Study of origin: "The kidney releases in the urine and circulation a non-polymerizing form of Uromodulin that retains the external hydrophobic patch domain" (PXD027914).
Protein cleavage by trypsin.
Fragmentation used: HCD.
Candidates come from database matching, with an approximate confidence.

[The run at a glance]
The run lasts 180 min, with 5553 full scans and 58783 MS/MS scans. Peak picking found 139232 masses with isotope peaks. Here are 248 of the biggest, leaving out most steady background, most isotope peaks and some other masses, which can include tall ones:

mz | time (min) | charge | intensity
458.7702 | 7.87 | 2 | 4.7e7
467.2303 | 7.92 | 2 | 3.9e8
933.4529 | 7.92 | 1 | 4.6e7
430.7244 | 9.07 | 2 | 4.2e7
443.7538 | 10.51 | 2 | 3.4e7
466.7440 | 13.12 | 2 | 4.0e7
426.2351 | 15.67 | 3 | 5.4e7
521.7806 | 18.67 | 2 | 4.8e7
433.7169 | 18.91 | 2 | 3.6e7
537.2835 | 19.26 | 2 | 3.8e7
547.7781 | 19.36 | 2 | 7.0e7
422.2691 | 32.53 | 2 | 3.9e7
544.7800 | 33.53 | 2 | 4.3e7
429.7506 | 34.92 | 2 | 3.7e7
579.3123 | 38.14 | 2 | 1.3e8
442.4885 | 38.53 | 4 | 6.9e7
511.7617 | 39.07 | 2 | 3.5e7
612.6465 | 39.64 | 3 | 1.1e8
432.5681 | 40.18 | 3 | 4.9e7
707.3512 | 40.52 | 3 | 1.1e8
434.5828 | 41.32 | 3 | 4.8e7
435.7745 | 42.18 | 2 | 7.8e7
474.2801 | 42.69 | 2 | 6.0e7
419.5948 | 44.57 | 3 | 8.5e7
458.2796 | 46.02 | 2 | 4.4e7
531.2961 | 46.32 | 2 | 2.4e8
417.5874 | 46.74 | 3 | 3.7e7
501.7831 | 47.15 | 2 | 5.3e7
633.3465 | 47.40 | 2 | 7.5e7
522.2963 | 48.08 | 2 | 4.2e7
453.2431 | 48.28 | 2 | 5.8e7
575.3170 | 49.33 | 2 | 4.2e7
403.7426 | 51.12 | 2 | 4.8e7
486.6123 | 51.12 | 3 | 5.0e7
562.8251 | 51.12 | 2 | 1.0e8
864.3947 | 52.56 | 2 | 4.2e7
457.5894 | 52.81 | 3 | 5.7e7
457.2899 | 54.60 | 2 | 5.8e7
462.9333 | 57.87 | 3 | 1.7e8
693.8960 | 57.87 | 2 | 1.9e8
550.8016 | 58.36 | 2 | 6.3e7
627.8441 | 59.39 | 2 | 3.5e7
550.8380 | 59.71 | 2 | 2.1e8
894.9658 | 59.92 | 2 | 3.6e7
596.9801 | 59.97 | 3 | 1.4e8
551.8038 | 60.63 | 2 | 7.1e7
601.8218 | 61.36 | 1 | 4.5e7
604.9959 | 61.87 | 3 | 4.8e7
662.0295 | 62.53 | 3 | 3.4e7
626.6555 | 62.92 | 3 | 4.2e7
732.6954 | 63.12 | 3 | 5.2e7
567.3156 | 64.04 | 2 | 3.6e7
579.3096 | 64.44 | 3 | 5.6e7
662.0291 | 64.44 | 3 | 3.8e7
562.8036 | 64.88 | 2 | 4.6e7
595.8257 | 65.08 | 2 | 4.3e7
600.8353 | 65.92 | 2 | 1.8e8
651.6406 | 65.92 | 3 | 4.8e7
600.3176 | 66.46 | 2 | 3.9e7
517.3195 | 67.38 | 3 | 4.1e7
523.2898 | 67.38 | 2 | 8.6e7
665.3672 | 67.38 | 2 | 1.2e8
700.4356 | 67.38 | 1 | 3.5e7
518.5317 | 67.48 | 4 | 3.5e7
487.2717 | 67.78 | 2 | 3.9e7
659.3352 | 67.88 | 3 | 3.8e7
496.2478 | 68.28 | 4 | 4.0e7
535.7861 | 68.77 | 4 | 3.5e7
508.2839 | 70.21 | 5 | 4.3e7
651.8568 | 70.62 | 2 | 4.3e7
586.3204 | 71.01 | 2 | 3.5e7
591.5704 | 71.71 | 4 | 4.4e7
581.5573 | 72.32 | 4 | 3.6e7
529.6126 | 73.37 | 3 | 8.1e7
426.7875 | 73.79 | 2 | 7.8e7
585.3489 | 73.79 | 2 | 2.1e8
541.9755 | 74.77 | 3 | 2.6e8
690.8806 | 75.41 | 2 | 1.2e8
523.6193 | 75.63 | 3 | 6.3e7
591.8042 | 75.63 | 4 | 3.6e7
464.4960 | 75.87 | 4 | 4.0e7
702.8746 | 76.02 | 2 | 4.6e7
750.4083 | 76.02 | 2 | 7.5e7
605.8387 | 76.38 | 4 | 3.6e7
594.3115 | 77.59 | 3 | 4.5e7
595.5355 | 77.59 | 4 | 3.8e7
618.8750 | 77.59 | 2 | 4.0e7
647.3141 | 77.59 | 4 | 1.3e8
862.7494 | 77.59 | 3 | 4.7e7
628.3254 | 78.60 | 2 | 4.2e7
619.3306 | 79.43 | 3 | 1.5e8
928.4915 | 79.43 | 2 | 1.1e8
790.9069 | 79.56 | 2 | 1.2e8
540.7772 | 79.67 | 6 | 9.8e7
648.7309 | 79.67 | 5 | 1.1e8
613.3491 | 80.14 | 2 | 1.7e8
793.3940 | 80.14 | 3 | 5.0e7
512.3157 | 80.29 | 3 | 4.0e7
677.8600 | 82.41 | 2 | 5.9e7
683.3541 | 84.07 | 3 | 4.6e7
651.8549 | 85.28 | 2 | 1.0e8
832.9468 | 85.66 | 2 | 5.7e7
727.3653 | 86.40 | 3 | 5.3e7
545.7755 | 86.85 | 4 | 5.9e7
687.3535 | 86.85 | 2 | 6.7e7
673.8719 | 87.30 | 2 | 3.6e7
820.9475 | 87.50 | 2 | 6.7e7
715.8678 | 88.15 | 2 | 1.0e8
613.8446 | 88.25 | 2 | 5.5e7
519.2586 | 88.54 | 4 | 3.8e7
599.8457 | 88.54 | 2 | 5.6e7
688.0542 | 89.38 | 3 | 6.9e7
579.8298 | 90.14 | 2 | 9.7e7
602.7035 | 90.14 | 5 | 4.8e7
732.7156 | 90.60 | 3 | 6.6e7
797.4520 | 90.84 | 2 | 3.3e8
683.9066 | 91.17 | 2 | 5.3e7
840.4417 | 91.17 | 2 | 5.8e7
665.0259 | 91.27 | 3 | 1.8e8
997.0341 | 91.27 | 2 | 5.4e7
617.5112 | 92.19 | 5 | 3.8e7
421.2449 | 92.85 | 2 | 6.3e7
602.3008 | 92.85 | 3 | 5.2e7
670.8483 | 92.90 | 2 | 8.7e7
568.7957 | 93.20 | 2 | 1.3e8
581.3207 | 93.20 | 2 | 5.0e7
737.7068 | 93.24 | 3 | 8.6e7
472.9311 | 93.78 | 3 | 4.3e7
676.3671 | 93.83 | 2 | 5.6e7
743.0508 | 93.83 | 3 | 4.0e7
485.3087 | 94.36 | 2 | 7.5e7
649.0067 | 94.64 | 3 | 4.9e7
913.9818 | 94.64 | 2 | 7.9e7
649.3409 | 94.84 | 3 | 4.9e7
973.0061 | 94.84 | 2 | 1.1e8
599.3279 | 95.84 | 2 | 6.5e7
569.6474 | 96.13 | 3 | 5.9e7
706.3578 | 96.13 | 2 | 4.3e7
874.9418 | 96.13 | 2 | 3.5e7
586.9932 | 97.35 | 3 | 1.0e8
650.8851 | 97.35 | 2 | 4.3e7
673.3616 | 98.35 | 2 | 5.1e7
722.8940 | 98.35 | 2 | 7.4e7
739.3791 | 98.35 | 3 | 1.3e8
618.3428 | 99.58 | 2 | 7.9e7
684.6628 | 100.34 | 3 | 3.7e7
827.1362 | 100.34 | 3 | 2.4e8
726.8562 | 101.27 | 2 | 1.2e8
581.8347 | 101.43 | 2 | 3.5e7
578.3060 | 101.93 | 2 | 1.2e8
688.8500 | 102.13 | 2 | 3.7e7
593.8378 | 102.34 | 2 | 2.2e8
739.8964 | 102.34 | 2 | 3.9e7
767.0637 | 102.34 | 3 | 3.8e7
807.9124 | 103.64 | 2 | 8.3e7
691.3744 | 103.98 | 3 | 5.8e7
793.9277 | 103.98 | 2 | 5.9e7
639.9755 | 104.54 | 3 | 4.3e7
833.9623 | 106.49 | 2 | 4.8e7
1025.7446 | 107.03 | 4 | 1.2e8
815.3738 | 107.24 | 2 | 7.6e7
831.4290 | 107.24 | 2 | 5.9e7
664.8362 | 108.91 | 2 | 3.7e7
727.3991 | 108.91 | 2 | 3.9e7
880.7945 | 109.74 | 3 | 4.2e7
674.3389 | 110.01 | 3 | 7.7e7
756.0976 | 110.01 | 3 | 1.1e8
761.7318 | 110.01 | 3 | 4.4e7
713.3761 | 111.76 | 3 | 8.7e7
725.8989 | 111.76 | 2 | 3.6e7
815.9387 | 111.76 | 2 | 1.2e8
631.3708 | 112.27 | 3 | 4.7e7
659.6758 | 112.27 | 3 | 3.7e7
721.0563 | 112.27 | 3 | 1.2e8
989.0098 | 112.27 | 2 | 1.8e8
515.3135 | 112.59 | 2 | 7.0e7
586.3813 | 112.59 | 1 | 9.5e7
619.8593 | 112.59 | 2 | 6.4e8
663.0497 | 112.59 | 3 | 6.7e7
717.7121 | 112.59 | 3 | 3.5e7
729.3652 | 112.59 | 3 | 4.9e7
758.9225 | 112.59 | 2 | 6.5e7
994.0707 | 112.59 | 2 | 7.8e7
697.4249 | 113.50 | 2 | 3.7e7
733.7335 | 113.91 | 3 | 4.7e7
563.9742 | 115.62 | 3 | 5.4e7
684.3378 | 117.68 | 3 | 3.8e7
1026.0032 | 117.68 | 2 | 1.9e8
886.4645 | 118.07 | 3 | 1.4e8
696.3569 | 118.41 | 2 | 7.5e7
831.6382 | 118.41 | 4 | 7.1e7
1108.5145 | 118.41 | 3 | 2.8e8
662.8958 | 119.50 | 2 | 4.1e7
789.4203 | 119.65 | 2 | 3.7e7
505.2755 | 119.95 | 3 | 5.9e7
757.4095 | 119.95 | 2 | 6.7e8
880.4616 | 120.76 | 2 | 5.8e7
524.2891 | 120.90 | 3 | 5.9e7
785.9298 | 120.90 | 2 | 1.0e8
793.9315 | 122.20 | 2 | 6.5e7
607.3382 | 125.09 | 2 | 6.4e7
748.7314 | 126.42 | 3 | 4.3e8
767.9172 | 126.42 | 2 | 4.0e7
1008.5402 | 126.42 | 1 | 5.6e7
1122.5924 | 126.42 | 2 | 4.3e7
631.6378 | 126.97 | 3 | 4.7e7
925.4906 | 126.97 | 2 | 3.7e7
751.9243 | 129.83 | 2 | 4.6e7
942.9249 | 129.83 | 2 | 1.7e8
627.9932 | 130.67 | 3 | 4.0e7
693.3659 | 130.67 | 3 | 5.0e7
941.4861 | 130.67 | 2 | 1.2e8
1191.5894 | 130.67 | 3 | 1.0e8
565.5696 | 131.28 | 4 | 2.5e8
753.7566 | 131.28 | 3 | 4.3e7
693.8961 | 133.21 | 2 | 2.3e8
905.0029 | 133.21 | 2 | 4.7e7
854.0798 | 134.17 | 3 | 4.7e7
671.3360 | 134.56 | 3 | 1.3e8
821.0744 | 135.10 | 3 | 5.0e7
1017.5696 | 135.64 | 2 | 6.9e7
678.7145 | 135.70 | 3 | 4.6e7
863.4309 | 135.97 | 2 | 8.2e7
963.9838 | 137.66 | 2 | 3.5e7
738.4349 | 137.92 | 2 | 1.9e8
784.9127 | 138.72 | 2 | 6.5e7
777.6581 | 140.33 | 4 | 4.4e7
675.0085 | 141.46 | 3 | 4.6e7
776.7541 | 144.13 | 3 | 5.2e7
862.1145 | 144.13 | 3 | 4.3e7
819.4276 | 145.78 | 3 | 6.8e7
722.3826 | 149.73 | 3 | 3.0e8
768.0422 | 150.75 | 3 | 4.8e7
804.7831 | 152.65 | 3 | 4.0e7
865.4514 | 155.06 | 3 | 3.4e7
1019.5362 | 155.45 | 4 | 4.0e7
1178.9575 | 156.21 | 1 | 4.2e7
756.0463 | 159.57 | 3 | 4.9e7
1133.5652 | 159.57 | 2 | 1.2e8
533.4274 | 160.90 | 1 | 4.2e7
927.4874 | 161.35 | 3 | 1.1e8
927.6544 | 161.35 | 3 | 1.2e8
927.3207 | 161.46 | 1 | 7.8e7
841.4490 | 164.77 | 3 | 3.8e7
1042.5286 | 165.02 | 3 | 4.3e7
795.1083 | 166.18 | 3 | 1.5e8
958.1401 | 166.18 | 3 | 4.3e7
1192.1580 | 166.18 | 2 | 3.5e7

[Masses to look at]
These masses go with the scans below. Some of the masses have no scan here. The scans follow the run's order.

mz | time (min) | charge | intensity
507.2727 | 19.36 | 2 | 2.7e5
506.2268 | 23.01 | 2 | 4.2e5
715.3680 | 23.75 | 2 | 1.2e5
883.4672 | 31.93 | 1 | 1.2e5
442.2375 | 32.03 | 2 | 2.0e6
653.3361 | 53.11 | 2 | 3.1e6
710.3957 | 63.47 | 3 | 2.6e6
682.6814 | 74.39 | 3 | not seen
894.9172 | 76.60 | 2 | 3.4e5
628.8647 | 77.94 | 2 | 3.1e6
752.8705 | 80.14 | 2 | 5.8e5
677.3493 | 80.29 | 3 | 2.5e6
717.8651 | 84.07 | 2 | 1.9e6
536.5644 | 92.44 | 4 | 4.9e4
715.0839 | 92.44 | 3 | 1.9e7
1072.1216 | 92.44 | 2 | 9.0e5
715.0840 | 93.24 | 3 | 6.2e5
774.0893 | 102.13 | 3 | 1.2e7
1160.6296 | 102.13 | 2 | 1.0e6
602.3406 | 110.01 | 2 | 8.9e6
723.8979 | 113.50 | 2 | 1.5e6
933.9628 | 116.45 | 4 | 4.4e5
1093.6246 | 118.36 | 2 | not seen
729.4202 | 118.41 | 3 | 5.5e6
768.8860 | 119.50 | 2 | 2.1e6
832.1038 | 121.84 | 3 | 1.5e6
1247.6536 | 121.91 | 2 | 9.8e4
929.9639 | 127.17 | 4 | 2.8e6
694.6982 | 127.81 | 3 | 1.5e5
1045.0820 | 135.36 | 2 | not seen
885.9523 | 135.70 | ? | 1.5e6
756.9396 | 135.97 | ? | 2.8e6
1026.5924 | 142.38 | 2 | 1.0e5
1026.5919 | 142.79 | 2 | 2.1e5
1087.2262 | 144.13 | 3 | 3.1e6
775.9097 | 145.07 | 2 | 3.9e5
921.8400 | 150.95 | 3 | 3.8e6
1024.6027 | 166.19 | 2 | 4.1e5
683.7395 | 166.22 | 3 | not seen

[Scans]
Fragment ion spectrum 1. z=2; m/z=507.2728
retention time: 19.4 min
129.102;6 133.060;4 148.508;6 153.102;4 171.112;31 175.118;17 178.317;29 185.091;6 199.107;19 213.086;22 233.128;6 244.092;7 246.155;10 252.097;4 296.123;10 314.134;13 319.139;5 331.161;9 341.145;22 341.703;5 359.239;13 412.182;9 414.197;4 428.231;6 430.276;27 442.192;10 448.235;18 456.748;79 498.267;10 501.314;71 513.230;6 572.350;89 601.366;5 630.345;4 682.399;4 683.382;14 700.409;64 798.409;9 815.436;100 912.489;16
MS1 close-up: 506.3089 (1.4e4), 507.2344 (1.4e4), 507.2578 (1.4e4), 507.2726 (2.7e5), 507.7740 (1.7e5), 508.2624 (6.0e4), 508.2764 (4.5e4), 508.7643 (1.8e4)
Putative peptide: TPDQAAAIAR (very high, 99%)
Labelled peaks: 175.118 is y1; 246.155 is y2; 359.239 is y3; 430.276 is y4; 501.314 is y5; 572.350 is y6; 700.409 is y7; 815.436 is y8; 912.489 is y9; 456.748 is y9++; 199.107 is b2; 314.134 is b3; 442.192 is b4; 513.230 is b5; 683.382 is y7-NH3; 798.409 is y8-NH3; 448.235 is y9-NH3++; 296.123 is b3-H2O; 171.112 is a2; 414.197 is a4; 498.267 is precursor-H2O++; 185.091 is int(PD-CO); 213.086 is int(PD); 244.092 is int(DQ); 341.145 is int(PDQ); 412.182 is int(PDQA)

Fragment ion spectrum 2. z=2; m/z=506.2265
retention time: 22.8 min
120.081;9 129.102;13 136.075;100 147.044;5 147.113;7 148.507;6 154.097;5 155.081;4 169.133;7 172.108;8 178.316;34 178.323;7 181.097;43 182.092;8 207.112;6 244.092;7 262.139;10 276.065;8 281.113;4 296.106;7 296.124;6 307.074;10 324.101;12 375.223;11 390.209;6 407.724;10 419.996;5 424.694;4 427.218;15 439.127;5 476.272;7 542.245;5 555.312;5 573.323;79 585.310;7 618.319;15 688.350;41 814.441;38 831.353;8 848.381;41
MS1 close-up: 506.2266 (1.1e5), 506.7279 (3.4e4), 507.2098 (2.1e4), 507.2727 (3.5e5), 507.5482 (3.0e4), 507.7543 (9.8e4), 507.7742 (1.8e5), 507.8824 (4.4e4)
Putative peptide: YC[Carbamidomethyl]DPTLDK (very high, 99%)
Labelled peaks: 147.113 is y1; 262.139 is y2; 375.223 is y3; 476.272 is y4; 573.323 is y5; 688.350 is y6; 848.381 is y7; 424.694 is y7++; 324.101 is b2; 439.127 is b3; 129.102 is y1-H2O; 555.312 is y5-H2O; 831.353 is y7-NH3; 296.106 is a2; 276.065 is int(C[Carbamidomethyl]D); 427.218 is int(DPTL); 136.075 is Y immonium

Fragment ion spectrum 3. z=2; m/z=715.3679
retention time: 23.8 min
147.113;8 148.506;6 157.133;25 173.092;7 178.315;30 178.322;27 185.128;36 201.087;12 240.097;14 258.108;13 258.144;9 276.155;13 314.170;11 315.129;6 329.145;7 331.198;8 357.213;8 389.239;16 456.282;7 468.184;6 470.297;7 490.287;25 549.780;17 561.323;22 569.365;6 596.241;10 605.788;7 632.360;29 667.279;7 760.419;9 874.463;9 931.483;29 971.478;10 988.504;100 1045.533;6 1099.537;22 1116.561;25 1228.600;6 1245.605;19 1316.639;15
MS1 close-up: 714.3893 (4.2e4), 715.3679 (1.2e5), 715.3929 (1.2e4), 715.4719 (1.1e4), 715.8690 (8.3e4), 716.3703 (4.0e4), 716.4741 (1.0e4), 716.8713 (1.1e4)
Putative peptide: IAEQGGNQAATLEK (very high, 99%)
Labelled peaks: 147.113 is y1; 276.155 is y2; 389.239 is y3; 490.287 is y4; 561.323 is y5; 632.360 is y6; 760.419 is y7; 874.463 is y8; 931.483 is y9; 988.504 is y10; 1116.561 is y11; 1245.605 is y12; 1316.639 is y13; 185.128 is b2; 314.170 is b3; 258.144 is y2-H2O; 971.478 is y10-NH3; 1099.537 is y11-NH3; 549.780 is y11-H2O++; 157.133 is a2; 173.092 is int(AT); 201.087 is int(AE); 240.097 is int(EQ-H2O); 258.108 is int(EQ); 315.129 is int(EQG); 329.145 is int(AEQ); 357.213 is int(AATL)

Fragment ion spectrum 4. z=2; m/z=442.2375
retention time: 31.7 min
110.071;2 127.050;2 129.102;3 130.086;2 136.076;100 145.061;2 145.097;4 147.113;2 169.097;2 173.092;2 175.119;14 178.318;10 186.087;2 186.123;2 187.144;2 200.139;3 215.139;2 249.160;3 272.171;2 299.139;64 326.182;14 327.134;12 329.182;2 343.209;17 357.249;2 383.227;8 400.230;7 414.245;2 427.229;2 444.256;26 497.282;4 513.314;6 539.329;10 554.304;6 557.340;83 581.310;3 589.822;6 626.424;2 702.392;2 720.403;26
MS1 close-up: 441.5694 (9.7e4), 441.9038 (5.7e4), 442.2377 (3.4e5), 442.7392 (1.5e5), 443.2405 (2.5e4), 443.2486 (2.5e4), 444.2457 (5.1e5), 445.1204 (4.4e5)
Putative peptide: YYLTPAR (very high, 99%)
Labelled peaks: 175.119 is y1; 343.209 is y3; 444.256 is y4; 557.340 is y5; 720.403 is y6; 327.134 is b2; 326.182 is y3-NH3; 427.229 is y4-NH3; 539.329 is y5-H2O; 702.392 is y6-H2O; 299.139 is a2; 169.097 is int(PA); 187.144 is int(LT-CO); 215.139 is int(LT); 383.227 is int(LTPA); 136.076 is Y immonium

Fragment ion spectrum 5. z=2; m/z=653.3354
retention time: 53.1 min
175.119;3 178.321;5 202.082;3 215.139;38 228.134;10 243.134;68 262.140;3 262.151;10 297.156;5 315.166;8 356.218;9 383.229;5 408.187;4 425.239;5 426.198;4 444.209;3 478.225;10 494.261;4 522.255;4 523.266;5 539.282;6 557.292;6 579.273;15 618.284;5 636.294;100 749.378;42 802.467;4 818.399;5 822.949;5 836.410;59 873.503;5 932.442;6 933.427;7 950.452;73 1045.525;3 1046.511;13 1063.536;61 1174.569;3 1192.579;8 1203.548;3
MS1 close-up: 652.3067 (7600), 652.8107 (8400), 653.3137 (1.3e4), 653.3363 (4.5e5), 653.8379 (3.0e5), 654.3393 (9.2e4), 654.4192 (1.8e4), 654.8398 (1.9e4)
Putative peptide: LELNSLGTSESR (very high, 99%)
Labelled peaks: 175.119 is y1; 262.151 is y2; 478.225 is y4; 579.273 is y5; 636.294 is y6; 749.378 is y7; 836.410 is y8; 950.452 is y9; 1063.536 is y10; 1192.579 is y11; 243.134 is b2; 356.218 is b3; 557.292 is b5; 618.284 is y6-H2O; 818.399 is y8-H2O; 932.442 is y9-H2O; 933.427 is y9-NH3; 1045.525 is y10-H2O; 1046.511 is y10-NH3; 523.266 is y10-H2O++; 1174.569 is y11-H2O; 539.282 is b5-H2O; 215.139 is a2; 202.082 is int(NS); 228.134 is int(LN); 297.156 is int(LNS-H2O); 315.166 is int(LNS); 444.209 is int(ELNS)

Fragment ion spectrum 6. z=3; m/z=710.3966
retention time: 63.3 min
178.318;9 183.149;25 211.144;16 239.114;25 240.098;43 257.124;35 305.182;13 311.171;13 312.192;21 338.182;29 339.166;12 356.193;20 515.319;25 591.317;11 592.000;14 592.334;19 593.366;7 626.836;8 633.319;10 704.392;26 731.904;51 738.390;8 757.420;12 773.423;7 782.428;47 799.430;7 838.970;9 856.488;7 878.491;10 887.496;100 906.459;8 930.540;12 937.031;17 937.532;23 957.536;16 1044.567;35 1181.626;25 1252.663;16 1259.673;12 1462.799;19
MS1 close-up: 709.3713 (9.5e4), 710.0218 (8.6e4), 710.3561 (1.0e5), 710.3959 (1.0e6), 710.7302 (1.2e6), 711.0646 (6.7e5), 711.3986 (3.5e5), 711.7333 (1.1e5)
Putative peptide: QQVPITPIAHSTVNQPLSAK (very high, 99%)
Labelled peaks: 305.182 is y3; 515.319 is y5; 757.420 is y7; 856.488 is y8; 957.536 is y9; 1044.567 is y10; 1181.626 is y11; 591.317 is y11++; 1252.663 is y12; 626.836 is y12++; 1462.799 is y14; 731.904 is y14++; 782.428 is y15++; 838.970 is y16++; 887.496 is y17++; 592.000 is y17+++; 937.031 is y18++; 257.124 is b2; 356.193 is b3; 773.423 is y15-H2O++; 878.491 is y17-H2O++; 239.114 is b2-H2O; 240.098 is b2-NH3; 338.182 is b3-H2O; 339.166 is b3-NH3; 930.540 is b9-H2O; 704.392 is precursor-H2O+++; 183.149 is int(PI-CO); 211.144 is int(PI); 312.192 is int(PIT); 593.366 is int(PITPIA); 592.334 is y17+++ isotope; 937.532 is y18++ isotope

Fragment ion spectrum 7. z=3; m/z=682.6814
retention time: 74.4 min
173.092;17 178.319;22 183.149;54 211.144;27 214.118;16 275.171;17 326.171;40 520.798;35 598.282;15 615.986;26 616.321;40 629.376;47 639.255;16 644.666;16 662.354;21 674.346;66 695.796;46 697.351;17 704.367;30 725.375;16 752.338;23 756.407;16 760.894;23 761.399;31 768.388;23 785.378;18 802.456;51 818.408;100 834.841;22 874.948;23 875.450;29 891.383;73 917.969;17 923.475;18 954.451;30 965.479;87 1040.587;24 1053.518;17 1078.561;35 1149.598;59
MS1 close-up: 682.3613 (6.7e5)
Putative peptide: M[Oxidation]GKNPIVVNDC[Carbamidomethyl]PGFLVNR (low, 60%)
Labelled peaks: 802.456 is y7; 756.407 is b7

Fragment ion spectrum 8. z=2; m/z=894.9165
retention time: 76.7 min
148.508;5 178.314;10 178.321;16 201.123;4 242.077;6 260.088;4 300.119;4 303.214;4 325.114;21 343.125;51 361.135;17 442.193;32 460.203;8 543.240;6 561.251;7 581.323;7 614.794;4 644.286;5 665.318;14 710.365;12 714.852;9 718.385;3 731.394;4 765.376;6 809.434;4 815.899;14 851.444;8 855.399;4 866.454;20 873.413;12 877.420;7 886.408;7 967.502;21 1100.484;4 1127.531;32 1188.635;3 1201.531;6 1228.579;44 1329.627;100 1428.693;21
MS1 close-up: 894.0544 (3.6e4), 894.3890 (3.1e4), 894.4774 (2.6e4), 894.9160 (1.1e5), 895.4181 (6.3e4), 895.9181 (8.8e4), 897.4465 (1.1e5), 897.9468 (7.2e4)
Putative peptide: [Carbamyl]-DTTVTTC[Carbamidomethyl]TGVEMFRK (high, 90%)
Labelled peaks: 303.214 is y2; 581.323 is y4; 710.365 is y5; 809.434 is y6; 866.454 is y7; 967.502 is y8; 1127.531 is y9; 1228.579 is y10; 614.794 is y10++; 1329.627 is y11; 665.318 is y11++; 1428.693 is y12; 714.852 is y12++; 765.376 is y13++; 815.899 is y14++; 260.088 is b2; 361.135 is b3; 460.203 is b4; 561.251 is b5; 242.077 is b2-H2O; 343.125 is b3-H2O; 442.193 is b4-H2O; 543.240 is b5-H2O; 644.286 is b6-H2O; 886.408 is precursor-NH3++; 201.123 is int(TV)

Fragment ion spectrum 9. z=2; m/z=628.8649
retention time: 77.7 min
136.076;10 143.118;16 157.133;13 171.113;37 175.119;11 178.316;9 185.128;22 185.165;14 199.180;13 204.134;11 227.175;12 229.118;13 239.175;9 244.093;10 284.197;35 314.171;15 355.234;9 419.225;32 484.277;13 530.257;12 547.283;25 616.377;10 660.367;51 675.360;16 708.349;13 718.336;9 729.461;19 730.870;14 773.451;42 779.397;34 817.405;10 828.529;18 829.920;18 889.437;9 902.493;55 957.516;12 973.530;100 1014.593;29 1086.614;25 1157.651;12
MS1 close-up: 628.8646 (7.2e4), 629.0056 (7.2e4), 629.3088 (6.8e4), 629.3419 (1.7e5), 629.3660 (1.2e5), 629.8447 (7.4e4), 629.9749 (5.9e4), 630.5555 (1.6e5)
Putative peptide: VAIAEILQSQGK (very high, 99%)
Labelled peaks: 204.134 is y2; 419.225 is y4; 547.283 is y5; 660.367 is y6; 773.451 is y7; 902.493 is y8; 973.530 is y9; 1086.614 is y10; 1157.651 is y11; 171.113 is b2; 284.197 is b3; 355.234 is b4; 484.277 is b5; 530.257 is y5-NH3; 143.118 is a2; 157.133 is int(AI-CO); 185.128 is int(AI); 199.180 is int(IL-CO); 227.175 is int(IL); 314.171 is int(IAE)

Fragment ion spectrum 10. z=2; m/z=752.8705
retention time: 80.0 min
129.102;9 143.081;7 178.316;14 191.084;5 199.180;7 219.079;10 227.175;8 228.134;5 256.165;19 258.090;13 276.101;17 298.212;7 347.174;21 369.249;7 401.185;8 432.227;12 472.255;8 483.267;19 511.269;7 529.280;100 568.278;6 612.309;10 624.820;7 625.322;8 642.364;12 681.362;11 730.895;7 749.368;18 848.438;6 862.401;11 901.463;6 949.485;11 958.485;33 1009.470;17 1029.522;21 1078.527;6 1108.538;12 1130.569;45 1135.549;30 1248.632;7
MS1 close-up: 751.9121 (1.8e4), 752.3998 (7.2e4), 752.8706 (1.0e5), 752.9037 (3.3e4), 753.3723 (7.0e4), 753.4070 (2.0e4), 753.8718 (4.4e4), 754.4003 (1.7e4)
Putative peptide: MSGVTAGMQLPPGMK (very high, 99%)
Labelled peaks: 432.227 is y4; 529.280 is y5; 642.364 is y6; 901.463 is y8; 958.485 is y9; 1029.522 is y10; 1130.569 is y11; 219.079 is b2; 276.101 is b3; 129.102 is y1-H2O; 258.090 is b3-H2O; 191.084 is a2

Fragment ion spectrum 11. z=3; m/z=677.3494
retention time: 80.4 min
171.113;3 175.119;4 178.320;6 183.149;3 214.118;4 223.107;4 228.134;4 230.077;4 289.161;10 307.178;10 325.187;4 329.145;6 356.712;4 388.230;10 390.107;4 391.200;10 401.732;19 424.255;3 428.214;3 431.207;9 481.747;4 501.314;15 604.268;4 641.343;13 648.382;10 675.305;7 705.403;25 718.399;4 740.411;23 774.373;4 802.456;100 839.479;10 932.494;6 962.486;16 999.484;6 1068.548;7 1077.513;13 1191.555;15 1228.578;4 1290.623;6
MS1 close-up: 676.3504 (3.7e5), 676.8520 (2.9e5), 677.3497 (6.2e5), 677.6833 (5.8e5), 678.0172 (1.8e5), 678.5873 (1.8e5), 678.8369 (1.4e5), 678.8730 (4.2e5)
Putative peptide: MGKNPIVVNDC[Carbamidomethyl]PGFLVNR (very high, 99%)
Labelled peaks: 175.119 is y1; 289.161 is y2; 388.230 is y3; 501.314 is y4; 648.382 is y5; 705.403 is y6; 802.456 is y7; 401.732 is y7++; 962.486 is y8; 481.747 is y8++; 1077.513 is y9; 1191.555 is y10; 1290.623 is y11; 431.207 is b4; 641.343 is b6; 740.411 is b7; 839.479 is b8; 1068.548 is b10; 1228.578 is b11; 214.118 is int(VN); 230.077 is int(ND); 325.187 is int(NPI); 329.145 is int(VND); 390.107 is int(NDC[Carbamidomethyl]); 424.255 is int(NPIV); 428.214 is int(VVND)

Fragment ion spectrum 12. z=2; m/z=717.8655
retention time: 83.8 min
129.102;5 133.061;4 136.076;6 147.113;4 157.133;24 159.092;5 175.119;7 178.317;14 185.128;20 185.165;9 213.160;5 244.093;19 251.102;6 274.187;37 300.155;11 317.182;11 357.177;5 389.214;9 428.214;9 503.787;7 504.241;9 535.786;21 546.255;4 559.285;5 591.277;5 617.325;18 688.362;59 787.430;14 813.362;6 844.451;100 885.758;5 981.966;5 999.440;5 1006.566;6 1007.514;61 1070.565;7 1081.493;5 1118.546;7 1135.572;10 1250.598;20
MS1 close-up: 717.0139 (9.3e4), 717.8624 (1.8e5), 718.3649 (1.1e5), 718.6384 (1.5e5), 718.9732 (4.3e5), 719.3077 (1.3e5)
Putative peptide: ALDQYGVALDDVR (very high, 99%)
Labelled peaks: 175.119 is y1; 274.187 is y2; 389.214 is y3; 504.241 is y4; 617.325 is y5; 688.362 is y6; 787.430 is y7; 844.451 is y8; 1007.514 is y9; 1135.572 is y10; 1250.598 is y11; 185.128 is b2; 300.155 is b3; 428.214 is b4; 591.277 is b5; 1118.546 is y10-NH3; 559.285 is y10-H2O++; 157.133 is a2; 244.093 is int(DQ); 357.177 is int(LDQ); 136.076 is Y immonium

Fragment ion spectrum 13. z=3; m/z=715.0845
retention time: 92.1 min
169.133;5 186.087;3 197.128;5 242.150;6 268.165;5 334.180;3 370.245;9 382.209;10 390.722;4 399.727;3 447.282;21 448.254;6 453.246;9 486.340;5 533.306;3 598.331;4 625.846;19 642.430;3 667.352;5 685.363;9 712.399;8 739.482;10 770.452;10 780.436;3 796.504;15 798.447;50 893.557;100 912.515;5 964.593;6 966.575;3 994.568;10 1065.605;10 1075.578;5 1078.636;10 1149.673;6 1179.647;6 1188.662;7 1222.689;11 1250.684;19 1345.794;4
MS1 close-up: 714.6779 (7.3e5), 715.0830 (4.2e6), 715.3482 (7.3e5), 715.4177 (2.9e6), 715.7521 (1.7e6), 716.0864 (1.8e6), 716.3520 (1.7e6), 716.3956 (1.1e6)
Putative peptide: RELAQSLPVANAPGPGVIVVR (very high, 99%)
Labelled peaks: 486.340 is y4; 642.430 is y6; 739.482 is y7; 370.245 is y7++; 796.504 is y8; 893.557 is y9; 447.282 is y9++; 964.593 is y10; 1078.636 is y11; 1149.673 is y12; 1345.794 is y14; 598.331 is b5; 685.363 is b6; 798.447 is b7; 399.727 is b7++; 448.254 is b8++; 994.568 is b9; 1065.605 is b10; 533.306 is b10++; 1179.647 is b11; 1250.684 is b12; 625.846 is b12++; 382.209 is b3-NH3; 453.246 is b4-NH3; 667.352 is b6-H2O; 334.180 is b6-H2O++; 780.436 is b7-H2O; 390.722 is b7-H2O++; 770.452 is a7; 966.575 is a9; 1222.689 is a12; 169.133 is int(PV-CO); 186.087 is int(AN); 197.128 is int(PV); 268.165 is int(PVA)

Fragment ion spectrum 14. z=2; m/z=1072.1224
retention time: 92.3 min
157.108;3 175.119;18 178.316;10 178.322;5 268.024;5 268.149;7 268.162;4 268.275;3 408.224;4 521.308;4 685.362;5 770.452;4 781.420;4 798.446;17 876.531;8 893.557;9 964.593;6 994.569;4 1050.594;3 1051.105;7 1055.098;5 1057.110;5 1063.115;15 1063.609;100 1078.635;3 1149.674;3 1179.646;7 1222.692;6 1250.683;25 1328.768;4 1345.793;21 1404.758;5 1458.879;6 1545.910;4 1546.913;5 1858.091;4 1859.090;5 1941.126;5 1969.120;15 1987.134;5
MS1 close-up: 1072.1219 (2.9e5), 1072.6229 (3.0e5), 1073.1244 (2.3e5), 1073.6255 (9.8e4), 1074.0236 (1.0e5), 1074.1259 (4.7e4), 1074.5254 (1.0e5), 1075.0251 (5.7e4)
The same neutral mass as scan 13, in a different charge state and at about the same time. The peaks in common include that scan's b9, b11, b12, y9, y10, y11, y12 and y14.
Putative peptide: RELAQSLPVANAPGPGVIVVR (very high, 99%)
Labelled peaks: 175.119 is y1; 893.557 is y9; 964.593 is y10; 1078.635 is y11; 1149.674 is y12; 1345.793 is y14; 1458.879 is y15; 1545.910 is y16; 1858.091 is y19; 1987.134 is y20; 685.362 is b6; 798.446 is b7; 994.569 is b9; 1179.646 is b11; 1250.683 is b12; 1404.758 is b14; 1969.120 is b20; 157.108 is y1-H2O; 876.531 is y9-NH3; 1328.768 is y14-NH3; 781.420 is b7-NH3; 770.452 is a7; 1222.692 is a12; 1941.126 is a20; 1063.115 is precursor-H2O++; 1063.609 is precursor-NH3++; 408.224 is int(PGPGV); 521.308 is int(PGPGVI); 1546.913 is y16 isotope; 1859.090 is y19 isotope

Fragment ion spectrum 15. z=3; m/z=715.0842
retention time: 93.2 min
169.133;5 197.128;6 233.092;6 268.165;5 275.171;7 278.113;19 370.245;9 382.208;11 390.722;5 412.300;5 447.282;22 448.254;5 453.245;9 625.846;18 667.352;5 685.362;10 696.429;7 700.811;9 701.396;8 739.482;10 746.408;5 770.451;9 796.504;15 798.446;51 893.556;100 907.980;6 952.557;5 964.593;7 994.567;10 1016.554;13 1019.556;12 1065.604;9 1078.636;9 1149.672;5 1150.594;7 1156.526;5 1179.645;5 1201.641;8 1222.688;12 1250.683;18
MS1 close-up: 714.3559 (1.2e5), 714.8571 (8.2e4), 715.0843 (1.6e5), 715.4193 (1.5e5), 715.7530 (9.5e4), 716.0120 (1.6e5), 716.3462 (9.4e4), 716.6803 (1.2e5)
The same neutral mass as scan 14, in a different charge state. Shared peaks include scan 14's b7, b9, b11, b12, y9, y10, y11 and y12.
Putative peptide: RELAQSLPVANAPGPGVIVVR (high, 90%)
Labelled peaks: 739.482 is y7; 370.245 is y7++; 796.504 is y8; 893.556 is y9; 447.282 is y9++; 964.593 is y10; 1078.636 is y11; 1149.672 is y12; 685.362 is b6; 798.446 is b7; 448.254 is b8++; 994.567 is b9; 1065.604 is b10; 1179.645 is b11; 1250.683 is b12; 625.846 is b12++; 382.208 is b3-NH3; 453.245 is b4-NH3; 667.352 is b6-H2O; 390.722 is b7-H2O++; 770.451 is a7; 1222.688 is a12; 169.133 is int(PV-CO); 197.128 is int(PV); 268.165 is int(PVA)

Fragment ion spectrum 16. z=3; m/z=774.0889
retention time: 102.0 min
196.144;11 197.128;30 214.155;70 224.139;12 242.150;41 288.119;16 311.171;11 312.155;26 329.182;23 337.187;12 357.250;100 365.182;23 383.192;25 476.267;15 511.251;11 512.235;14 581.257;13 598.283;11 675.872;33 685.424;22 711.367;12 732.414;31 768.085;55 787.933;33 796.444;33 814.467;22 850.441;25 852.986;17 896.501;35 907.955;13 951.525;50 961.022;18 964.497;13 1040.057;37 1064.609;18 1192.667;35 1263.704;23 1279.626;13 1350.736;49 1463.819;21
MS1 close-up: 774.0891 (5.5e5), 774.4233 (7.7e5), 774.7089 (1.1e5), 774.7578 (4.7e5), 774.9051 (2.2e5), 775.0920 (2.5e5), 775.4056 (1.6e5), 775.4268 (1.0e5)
Putative peptide: QLSAESIQLSAGAIHEGASIPLK (very high, 99%)
Labelled peaks: 357.250 is y3; 685.424 is y7; 814.467 is y8; 951.525 is y9; 476.267 is y9++; 1064.609 is y10; 1192.667 is y12; 1263.704 is y13; 1350.736 is y14; 675.872 is y14++; 1463.819 is y15; 732.414 is y15++; 796.444 is y16++; 852.986 is y17++; 896.501 is y18++; 961.022 is y19++; 1040.057 is y21++; 242.150 is b2; 329.182 is b3; 787.933 is y16-NH3++; 224.139 is b2-H2O; 311.171 is b3-H2O; 312.155 is b3-NH3; 383.192 is b4-NH3; 511.251 is b5-H2O; 512.235 is b5-NH3; 598.283 is b6-H2O; 711.367 is b7-H2O; 214.155 is a2; 768.085 is precursor-H2O+++; 288.119 is int(SAE)

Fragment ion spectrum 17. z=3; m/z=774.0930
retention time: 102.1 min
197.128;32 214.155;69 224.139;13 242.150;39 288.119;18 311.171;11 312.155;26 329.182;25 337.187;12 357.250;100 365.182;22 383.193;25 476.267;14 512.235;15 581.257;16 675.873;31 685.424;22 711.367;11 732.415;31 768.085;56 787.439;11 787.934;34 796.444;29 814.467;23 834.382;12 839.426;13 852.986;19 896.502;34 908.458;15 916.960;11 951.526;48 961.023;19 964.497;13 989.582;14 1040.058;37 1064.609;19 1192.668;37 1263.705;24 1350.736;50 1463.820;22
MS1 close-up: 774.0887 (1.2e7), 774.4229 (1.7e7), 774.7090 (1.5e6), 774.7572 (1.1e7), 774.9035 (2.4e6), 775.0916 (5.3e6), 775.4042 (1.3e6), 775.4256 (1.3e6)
Same precursor as scan 16 and at about the same time. Shared peaks include scan 16's y14++, y15, y15++, y16++, y17++, y18++, y19++ and y21++.
Putative peptide: QLSAESIQLSAGAIHEGASIPLK (very high, 99%)
Labelled peaks: 357.250 is y3; 685.424 is y7; 814.467 is y8; 951.526 is y9; 476.267 is y9++; 1064.609 is y10; 1192.668 is y12; 1263.705 is y13; 1350.736 is y14; 675.873 is y14++; 1463.820 is y15; 732.415 is y15++; 796.444 is y16++; 852.986 is y17++; 896.502 is y18++; 961.023 is y19++; 1040.058 is y21++; 242.150 is b2; 329.182 is b3; 787.439 is y16-H2O++; 787.934 is y16-NH3++; 224.139 is b2-H2O; 311.171 is b3-H2O; 312.155 is b3-NH3; 383.193 is b4-NH3; 512.235 is b5-NH3; 711.367 is b7-H2O; 839.426 is b8-H2O; 916.960 is b19-H2O++; 214.155 is a2; 768.085 is precursor-H2O+++; 288.119 is int(SAE)

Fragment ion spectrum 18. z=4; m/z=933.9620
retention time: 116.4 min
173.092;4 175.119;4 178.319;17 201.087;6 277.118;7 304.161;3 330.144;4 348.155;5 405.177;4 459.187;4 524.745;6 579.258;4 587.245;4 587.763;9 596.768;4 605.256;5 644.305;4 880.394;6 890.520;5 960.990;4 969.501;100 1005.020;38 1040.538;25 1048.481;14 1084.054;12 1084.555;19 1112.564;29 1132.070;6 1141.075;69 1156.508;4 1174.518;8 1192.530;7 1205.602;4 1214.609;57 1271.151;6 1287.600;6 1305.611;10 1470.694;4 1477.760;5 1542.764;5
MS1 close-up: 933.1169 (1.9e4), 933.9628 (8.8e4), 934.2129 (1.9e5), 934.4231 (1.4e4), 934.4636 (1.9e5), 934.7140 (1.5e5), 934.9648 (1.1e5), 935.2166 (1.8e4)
Putative peptide: EAFEQKPAM[Oxidation]GSIFGGSAAPAARPVINAPAWFNEER (high, 90%)
Labelled peaks: 175.119 is y1; 304.161 is y2; 880.394 is y6; 1542.764 is y13; 969.501 is y17++; 1005.020 is y18++; 1040.538 is y19++; 1084.054 is y20++; 1112.564 is y21++; 1141.075 is y22++; 1214.609 is y23++; 1271.151 is y24++; 201.087 is b2; 348.155 is b3; 605.256 is b5; 1048.481 is b9; 524.745 is b9++; 1192.530 is b11; 596.768 is b11++; 1305.611 is b12; 960.990 is y17-NH3++; 1132.070 is y22-H2O++; 1205.602 is y23-H2O++; 330.144 is b3-H2O; 459.187 is b4-H2O; 587.245 is b5-H2O; 1174.518 is b11-H2O; 587.763 is b11-H2O++; 1287.600 is b12-H2O; 644.305 is b12-H2O++; 173.092 is a2; 277.118 is int(FE); 405.177 is int(FEQ); 1084.555 is y20++ isotope

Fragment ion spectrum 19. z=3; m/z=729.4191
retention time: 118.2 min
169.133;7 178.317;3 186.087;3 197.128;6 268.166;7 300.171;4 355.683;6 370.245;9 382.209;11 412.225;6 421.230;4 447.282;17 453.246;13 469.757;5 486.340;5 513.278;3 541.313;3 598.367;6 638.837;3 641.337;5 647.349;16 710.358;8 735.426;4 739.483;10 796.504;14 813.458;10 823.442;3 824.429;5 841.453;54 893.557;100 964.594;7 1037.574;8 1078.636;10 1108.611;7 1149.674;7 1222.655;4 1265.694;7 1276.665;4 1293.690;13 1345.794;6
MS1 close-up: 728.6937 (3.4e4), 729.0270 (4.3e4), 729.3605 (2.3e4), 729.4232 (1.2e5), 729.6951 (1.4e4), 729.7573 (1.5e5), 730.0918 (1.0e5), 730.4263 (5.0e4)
Compared with scan 13, this peptide measures about 43.00 Da heavier. Shared peaks include that scan's y7++, y8, y9, y9++, y10, y11, y12 and y14. Shifted by that mass, divided by the ion's charge: that scan's b5 to 641.337, b7 to 841.453, b7++ to 421.230, b8++ to 469.757, b9 to 1037.574.
Putative peptide: [Carbamyl]-RELAQSLPVANAPGPGVIVVR (low, 60%)
Labelled peaks: 486.340 is y4; 739.483 is y7; 370.245 is y7++; 796.504 is y8; 893.557 is y9; 447.282 is y9++; 964.594 is y10; 1078.636 is y11; 1149.674 is y12; 1345.794 is y14; 513.278 is b4; 641.337 is b5; 841.453 is b7; 421.230 is b7++; 469.757 is b8++; 1037.574 is b9; 1108.611 is b10; 1222.655 is b11; 1293.690 is b12; 647.349 is b12++; 710.358 is b6-H2O; 355.683 is b6-H2O++; 823.442 is b7-H2O; 824.429 is b7-NH3; 412.225 is b7-H2O++; 1276.665 is b12-NH3; 638.837 is b12-NH3++; 813.458 is a7; 1265.694 is a12; 169.133 is int(PV-CO); 186.087 is int(AN); 197.128 is int(PV); 268.166 is int(PVA); 382.209 is int(PVAN); 453.246 is int(PVANA)

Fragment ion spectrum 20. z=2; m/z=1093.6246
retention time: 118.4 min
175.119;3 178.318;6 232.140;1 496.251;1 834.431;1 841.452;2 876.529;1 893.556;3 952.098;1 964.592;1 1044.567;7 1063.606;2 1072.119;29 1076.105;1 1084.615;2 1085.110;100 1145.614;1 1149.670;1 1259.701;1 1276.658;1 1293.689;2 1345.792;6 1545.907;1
Putative peptide: [Carbamyl]-RELAQSLPVANAPGPGVIVVR (low, 40%)
Labelled peaks: 175.119 is y1; 893.556 is y9; 964.592 is y10; 1149.670 is y12; 1345.792 is y14; 1545.907 is y16; 841.452 is b7; 1293.689 is b12; 876.529 is y9-NH3; 496.251 is b4-NH3; 1276.658 is b12-NH3; 1084.615 is precursor-H2O++; 1085.110 is precursor-NH3++

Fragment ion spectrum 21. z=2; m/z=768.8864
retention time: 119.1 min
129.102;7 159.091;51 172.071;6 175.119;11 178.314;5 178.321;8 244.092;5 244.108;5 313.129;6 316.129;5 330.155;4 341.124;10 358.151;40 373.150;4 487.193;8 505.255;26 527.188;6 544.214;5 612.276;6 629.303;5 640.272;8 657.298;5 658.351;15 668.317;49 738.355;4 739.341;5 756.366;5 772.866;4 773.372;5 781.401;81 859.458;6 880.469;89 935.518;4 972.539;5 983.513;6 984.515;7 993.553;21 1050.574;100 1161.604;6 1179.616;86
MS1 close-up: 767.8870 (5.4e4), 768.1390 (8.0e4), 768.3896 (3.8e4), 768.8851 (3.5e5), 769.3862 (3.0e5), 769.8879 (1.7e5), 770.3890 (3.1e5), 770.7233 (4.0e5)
Putative peptide: NGWEGLVIYGC[Carbamidomethyl]IR (moderate, 75%); or NGWEGIVIYGC[Carbamidomethyl]IR (very low, 25%)
Labelled peaks, taking the likeliest candidate: 175.119 is y1; 505.255 is y4; 668.317 is y5; 781.401 is y6; 880.469 is y7; 993.553 is y8; 1050.574 is y9; 1179.616 is y10; 172.071 is b2; 358.151 is b3; 487.193 is b4; 544.214 is b5; 657.298 is b6; 756.366 is b7; 1161.604 is y10-H2O; 341.124 is b3-NH3; 527.188 is b5-NH3; 640.272 is b6-NH3; 738.355 is b7-H2O; 739.341 is b7-NH3; 330.155 is a3; 629.303 is a6; 244.108 is int(GW); 316.129 is int(WE); 373.150 is int(GWE); 159.091 is W immonium

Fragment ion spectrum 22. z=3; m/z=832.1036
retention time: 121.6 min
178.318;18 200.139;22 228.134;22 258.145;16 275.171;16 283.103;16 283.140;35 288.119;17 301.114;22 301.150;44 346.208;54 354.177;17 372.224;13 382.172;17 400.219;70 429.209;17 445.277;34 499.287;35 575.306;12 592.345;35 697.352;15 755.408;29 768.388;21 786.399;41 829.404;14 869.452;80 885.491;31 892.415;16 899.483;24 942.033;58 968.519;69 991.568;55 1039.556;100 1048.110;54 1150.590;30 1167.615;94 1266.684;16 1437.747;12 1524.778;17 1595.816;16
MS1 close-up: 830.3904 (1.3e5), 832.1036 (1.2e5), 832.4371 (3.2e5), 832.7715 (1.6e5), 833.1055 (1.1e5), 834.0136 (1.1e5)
Putative peptide: ATQVVSEAIASGNVQAVNYFVAQK (very high, 99%)
Labelled peaks: 275.171 is y2; 346.208 is y3; 445.277 is y4; 592.345 is y5; 755.408 is y6; 869.452 is y7; 968.519 is y8; 1039.556 is y9; 1167.615 is y10; 1266.684 is y11; 1437.747 is y13; 1524.778 is y14; 1595.816 is y15; 301.150 is b3; 400.219 is b4; 499.287 is b5; 786.399 is b8; 899.483 is b9; 258.145 is y2-NH3; 1150.590 is y10-NH3; 283.140 is b3-H2O; 697.352 is b7-H2O; 768.388 is b8-H2O; 372.224 is a4; 200.139 is int(QV-CO); 228.134 is int(QV); 288.119 is int(SEA)

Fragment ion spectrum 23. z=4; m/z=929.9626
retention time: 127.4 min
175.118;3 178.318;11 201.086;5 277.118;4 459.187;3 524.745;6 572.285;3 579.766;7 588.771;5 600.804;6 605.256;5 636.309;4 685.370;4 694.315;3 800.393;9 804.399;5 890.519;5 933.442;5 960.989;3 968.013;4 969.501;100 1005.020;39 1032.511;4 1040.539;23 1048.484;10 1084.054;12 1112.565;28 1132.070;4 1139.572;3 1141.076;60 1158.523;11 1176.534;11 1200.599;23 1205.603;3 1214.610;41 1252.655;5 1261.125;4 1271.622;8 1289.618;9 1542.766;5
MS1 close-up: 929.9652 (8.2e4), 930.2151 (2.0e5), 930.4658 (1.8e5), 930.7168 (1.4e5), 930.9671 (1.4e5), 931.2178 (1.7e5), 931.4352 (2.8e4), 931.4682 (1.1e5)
Compared with scan 18, the neutral mass is about 16.00 Da lighter. Shared peaks include that scan's y13, y17++, y18++, y19++, y20++, y21++, y22++ and y23++. Shifted by that mass, divided by the ion's charge: that scan's b11 to 1176.534, b11++ to 588.771, b12 to 1289.618.
Putative peptide: EAFEQKPAMGSIFGGSAAPAARPVINAPAWFNEER (high, 90%)
Labelled peaks: 175.118 is y1; 694.315 is y5; 1048.484 is y8; 524.745 is y8++; 1542.766 is y13; 969.501 is y17++; 1005.020 is y18++; 1040.539 is y19++; 1084.054 is y20++; 1112.565 is y21++; 1141.076 is y22++; 1214.610 is y23++; 201.086 is b2; 605.256 is b5; 1176.534 is b11; 588.771 is b11++; 1289.618 is b12; 960.989 is y17-NH3++; 1132.070 is y22-H2O++; 1205.603 is y23-H2O++; 459.187 is b4-H2O; 1158.523 is b11-H2O; 579.766 is b11-H2O++; 636.309 is b12-H2O++; 277.118 is int(FE)

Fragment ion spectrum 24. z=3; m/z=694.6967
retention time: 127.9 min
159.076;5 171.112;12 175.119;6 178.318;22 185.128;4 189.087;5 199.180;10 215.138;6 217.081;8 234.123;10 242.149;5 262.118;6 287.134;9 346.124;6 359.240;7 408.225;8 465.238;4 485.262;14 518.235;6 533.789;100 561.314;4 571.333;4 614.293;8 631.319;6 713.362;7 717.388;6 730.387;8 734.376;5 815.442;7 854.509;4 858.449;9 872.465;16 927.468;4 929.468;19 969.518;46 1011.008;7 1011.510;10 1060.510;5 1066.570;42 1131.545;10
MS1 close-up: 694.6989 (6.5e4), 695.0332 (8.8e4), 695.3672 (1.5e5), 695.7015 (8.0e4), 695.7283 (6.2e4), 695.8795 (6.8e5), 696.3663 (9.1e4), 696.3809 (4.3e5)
Putative peptide: NFGQALVTGQPPGPMLDLAR (very high, 99%)
Labelled peaks: 175.119 is y1; 359.240 is y3; 815.442 is y7; 408.225 is y7++; 872.465 is y8; 969.518 is y9; 485.262 is y9++; 1066.570 is y10; 533.789 is y10++; 262.118 is b2; 518.235 is b5; 631.319 is b6; 730.387 is b7; 614.293 is b6-NH3; 713.362 is b7-NH3; 234.123 is a2; 159.076 is int(TG); 185.128 is int(AL); 287.134 is int(TGQ)

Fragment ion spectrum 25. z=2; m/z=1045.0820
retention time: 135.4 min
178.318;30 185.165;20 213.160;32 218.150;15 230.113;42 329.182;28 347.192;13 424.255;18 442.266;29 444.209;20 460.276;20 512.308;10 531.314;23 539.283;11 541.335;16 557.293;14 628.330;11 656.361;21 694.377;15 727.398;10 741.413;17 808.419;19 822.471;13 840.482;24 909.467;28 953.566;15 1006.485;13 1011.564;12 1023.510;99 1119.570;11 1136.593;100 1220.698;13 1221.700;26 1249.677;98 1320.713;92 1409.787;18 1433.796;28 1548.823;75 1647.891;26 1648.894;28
Putative peptide: VLTQVDLALINTNYALEAK (very high, 99%)
Labelled peaks: 218.150 is y2; 347.192 is y3; 460.276 is y4; 531.314 is y5; 694.377 is y6; 808.419 is y7; 909.467 is y8; 1023.510 is y9; 1136.593 is y10; 1249.677 is y11; 1320.713 is y12; 1433.796 is y13; 1548.823 is y14; 1647.891 is y15; 213.160 is b2; 442.266 is b4; 541.335 is b5; 656.361 is b6; 840.482 is b8; 953.566 is b9; 329.182 is y3-H2O; 1006.485 is y9-NH3; 1119.570 is y10-NH3; 424.255 is b4-H2O; 822.471 is b8-H2O; 185.165 is a2; 230.113 is int(TQ); 444.209 is int(TQVD); 1648.894 is y15 isotope

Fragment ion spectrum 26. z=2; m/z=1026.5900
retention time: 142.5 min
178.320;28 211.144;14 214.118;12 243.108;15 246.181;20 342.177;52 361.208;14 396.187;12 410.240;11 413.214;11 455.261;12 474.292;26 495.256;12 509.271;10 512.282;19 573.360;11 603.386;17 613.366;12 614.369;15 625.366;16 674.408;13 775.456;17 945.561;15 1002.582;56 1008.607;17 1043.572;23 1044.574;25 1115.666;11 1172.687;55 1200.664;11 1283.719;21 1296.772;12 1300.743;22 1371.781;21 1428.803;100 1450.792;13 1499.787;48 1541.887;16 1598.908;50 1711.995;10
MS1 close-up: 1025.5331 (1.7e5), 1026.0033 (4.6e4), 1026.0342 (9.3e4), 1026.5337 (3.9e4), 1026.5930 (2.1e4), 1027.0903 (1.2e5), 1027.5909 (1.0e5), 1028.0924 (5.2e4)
Putative peptide: ITQATLEHLDLLTPLFVK (low, 60%)
Labelled peaks: 246.181 is y2; 603.386 is y5
Probably mixed in: VNQLGIGAQGLGGLTTVLDVK, charge 2, m/z 1027.09; its peaks: 214.118 is b2; 342.177 is b3; 361.208 is y3; 455.261 is b4; 474.292 is y4; 512.282 is b5; 573.360 is y5; 625.366 is b6; 674.408 is y6; 775.456 is y7; 945.561 is y9; 1002.582 is y10; 1115.666 is y11; 1172.687 is y12; 1300.743 is y13; 1371.781 is y14; 1428.803 is y15; 1541.887 is y16; 1598.908 is y17; 1711.995 is y18

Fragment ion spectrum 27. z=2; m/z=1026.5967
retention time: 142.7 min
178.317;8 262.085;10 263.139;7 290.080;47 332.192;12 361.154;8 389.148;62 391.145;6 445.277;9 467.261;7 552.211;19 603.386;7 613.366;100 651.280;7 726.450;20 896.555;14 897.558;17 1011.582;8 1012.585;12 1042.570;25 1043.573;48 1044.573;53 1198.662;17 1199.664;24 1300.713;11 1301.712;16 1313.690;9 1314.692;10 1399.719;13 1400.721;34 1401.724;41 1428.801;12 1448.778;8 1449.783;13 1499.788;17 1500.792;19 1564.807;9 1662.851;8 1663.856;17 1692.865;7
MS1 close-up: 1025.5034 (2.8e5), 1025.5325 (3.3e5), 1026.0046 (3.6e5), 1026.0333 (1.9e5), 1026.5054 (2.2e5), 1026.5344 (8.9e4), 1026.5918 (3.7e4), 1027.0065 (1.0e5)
Putative peptide: ITQATLEHLDLLTPLFVK (low, 60%); or LLRIRNYLTDLFSTLGR at M+1 (very low, 15%)
Labelled peaks, taking the likeliest candidate: 603.386 is y5; 1449.783 is b13
Probably mixed in: C[Carbamidomethyl]EVYVSDWDGIIPALNAK, charge 2, m/z 1025.50; its peaks: 290.080 is b2; 332.192 is y3; 389.148 is b3; 445.277 is y4; 552.211 is b4; 613.366 is y6; 651.280 is b5; 726.450 is y7; 896.555 is y9; 1011.582 is y10; 1399.719 is y13

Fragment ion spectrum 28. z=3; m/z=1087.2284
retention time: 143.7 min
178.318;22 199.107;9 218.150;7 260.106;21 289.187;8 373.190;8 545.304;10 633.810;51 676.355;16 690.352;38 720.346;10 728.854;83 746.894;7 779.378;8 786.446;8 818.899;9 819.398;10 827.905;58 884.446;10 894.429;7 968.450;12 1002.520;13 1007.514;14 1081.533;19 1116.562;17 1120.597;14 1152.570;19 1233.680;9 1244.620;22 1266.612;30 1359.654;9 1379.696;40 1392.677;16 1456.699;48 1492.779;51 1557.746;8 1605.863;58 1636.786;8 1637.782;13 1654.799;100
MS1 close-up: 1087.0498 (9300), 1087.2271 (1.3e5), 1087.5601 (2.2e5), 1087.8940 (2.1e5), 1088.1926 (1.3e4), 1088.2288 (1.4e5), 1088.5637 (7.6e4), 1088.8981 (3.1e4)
Putative peptide: MQLSEELHLANILIPTPDGANSEQLNAAAAK (very high, 99%)
Labelled peaks: 218.150 is y2; 289.187 is y3; 545.304 is y6; 786.446 is y8; 1002.520 is y10; 1116.562 is y11; 1244.620 is y13; 1359.654 is y14; 1456.699 is y15; 728.854 is y15++; 1557.746 is y16; 779.378 is y16++; 1654.799 is y17; 827.905 is y17++; 884.446 is y18++; 260.106 is b2; 373.190 is b3; 968.450 is b8; 1081.533 is b9; 1152.570 is b10; 1266.612 is b11; 633.810 is b11++; 1379.696 is b12; 690.352 is b12++; 1492.779 is b13; 746.894 is b13++; 1605.863 is b14; 720.346 is y15-NH3++; 1636.786 is y17-H2O; 1637.782 is y17-NH3; 818.899 is y17-H2O++; 819.398 is y17-NH3++; 199.107 is int(PT)

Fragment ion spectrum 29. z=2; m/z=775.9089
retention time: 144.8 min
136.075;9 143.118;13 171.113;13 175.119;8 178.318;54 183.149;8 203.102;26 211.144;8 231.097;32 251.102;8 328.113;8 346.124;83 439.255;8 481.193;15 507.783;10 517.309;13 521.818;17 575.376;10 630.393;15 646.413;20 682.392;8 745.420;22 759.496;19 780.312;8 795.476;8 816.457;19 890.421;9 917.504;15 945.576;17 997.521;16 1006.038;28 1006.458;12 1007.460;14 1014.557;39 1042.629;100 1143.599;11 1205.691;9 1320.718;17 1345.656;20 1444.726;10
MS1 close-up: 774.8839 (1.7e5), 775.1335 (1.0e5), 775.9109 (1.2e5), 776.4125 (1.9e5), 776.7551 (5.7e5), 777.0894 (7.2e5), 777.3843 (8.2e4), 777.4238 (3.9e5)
Putative peptide: TEDYPWLATLLTK (very high, 99%)
Labelled peaks: 575.376 is y5; 646.413 is y6; 759.496 is y7; 945.576 is y8; 1042.629 is y9; 521.818 is y9++; 1205.691 is y10; 1320.718 is y11; 231.097 is b2; 346.124 is b3; 328.113 is b3-H2O; 203.102 is a2; 682.392 is int(PWLATL); 136.075 is Y immonium
Probably mixed in: GIFPLLDKVSDEPTADLLTQR, charge 3, m/z 776.76; its peaks: 171.113 is b2; 175.119 is y1; 517.309 is y4; 630.393 is y5; 745.420 is y6; 816.457 is y7; 917.504 is y8; 1014.557 is y9; 1143.599 is y10; 1345.656 is y12; 1444.726 is y13

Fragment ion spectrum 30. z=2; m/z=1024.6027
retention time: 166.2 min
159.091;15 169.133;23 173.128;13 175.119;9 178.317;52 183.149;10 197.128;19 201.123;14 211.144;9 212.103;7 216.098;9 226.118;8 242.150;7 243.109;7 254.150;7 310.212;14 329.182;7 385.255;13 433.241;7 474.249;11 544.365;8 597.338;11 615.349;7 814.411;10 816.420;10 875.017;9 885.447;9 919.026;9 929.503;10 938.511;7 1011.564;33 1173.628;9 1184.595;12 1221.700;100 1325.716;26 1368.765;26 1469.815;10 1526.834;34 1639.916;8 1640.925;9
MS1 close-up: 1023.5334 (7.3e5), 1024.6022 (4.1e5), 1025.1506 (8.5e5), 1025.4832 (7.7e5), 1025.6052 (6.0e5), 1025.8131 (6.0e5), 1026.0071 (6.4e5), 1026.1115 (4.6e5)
Putative peptide: LVPVLGTFPLPVEVIPMAR (very high, 98%)
Labelled peaks: 175.119 is y1; 474.249 is y4; 1011.564 is y9; 1221.700 is y11; 1368.765 is y12; 1469.815 is y13; 1526.834 is y14; 1639.916 is y15; 310.212 is b3; 615.349 is int(PVLGTF); 1640.925 is y15 isotope

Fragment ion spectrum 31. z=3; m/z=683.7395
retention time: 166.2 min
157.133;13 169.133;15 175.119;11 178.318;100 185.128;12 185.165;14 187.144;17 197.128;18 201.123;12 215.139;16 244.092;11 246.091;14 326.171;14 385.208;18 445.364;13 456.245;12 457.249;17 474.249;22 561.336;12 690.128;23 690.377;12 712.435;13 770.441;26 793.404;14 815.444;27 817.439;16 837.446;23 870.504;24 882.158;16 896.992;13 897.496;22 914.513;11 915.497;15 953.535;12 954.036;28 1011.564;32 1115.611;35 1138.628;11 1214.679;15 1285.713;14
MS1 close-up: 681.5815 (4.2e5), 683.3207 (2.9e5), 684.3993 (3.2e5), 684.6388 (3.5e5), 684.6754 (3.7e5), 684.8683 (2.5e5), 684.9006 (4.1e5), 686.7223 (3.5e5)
Putative peptide: LVPVLGTFPLPVEVIPMAR at M+1 (high, 90%)
Labelled peaks: 175.119 is y1; 474.249 is y4; 815.444 is y7; 914.513 is y8; 1011.564 is y9; 185.165 is a2

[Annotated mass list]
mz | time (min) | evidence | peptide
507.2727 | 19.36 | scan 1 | TPDQAAAIAR
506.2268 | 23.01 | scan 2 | YC[Carbamidomethyl]DPTLDK
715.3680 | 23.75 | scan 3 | IAEQGGNQAATLEK
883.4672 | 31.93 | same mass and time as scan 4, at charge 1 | YYLTPAR
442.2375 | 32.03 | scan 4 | YYLTPAR
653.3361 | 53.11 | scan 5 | LELNSLGTSESR
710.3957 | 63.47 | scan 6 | QQVPITPIAHSTVNQPLSAK
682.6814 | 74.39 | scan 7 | M[Oxidation]GKNPIVVNDC[Carbamidomethyl]PGFLVNR (uncertain)
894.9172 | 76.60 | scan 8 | [Carbamyl]-DTTVTTC[Carbamidomethyl]TGVEMFRK
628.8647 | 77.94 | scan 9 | VAIAEILQSQGK
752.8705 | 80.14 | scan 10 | MSGVTAGMQLPPGMK
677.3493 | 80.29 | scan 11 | MGKNPIVVNDC[Carbamidomethyl]PGFLVNR
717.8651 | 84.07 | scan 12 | ALDQYGVALDDVR
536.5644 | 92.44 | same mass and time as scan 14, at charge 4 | RELAQSLPVANAPGPGVIVVR
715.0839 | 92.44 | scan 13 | RELAQSLPVANAPGPGVIVVR
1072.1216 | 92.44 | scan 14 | RELAQSLPVANAPGPGVIVVR
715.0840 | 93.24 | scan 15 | RELAQSLPVANAPGPGVIVVR
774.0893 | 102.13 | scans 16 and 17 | QLSAESIQLSAGAIHEGASIPLK
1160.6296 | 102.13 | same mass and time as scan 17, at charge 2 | QLSAESIQLSAGAIHEGASIPLK
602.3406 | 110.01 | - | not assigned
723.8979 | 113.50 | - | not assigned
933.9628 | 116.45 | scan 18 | EAFEQKPAM[Oxidation]GSIFGGSAAPAARPVINAPAWFNEER
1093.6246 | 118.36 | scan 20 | [Carbamyl]-RELAQSLPVANAPGPGVIVVR (only a guess)
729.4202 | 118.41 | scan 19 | [Carbamyl]-RELAQSLPVANAPGPGVIVVR (uncertain)
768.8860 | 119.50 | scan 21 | NGWEGLVIYGC[Carbamidomethyl]IR (I or L uncertain)
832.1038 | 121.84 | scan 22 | ATQVVSEAIASGNVQAVNYFVAQK
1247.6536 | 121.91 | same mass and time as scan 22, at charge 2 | ATQVVSEAIASGNVQAVNYFVAQK
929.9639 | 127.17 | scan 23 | EAFEQKPAMGSIFGGSAAPAARPVINAPAWFNEER
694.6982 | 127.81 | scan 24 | NFGQALVTGQPPGPMLDLAR
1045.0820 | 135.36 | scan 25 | VLTQVDLALINTNYALEAK
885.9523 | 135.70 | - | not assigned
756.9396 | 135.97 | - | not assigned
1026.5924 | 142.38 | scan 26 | ITQATLEHLDLLTPLFVK (uncertain)
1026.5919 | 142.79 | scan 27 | ITQATLEHLDLLTPLFVK (uncertain)
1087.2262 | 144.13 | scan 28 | MQLSEELHLANILIPTPDGANSEQLNAAAAK
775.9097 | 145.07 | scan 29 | TEDYPWLATLLTK
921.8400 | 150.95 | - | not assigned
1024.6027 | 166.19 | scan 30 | LVPVLGTFPLPVEVIPMAR
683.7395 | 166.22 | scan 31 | LVPVLGTFPLPVEVIPMAR at M+1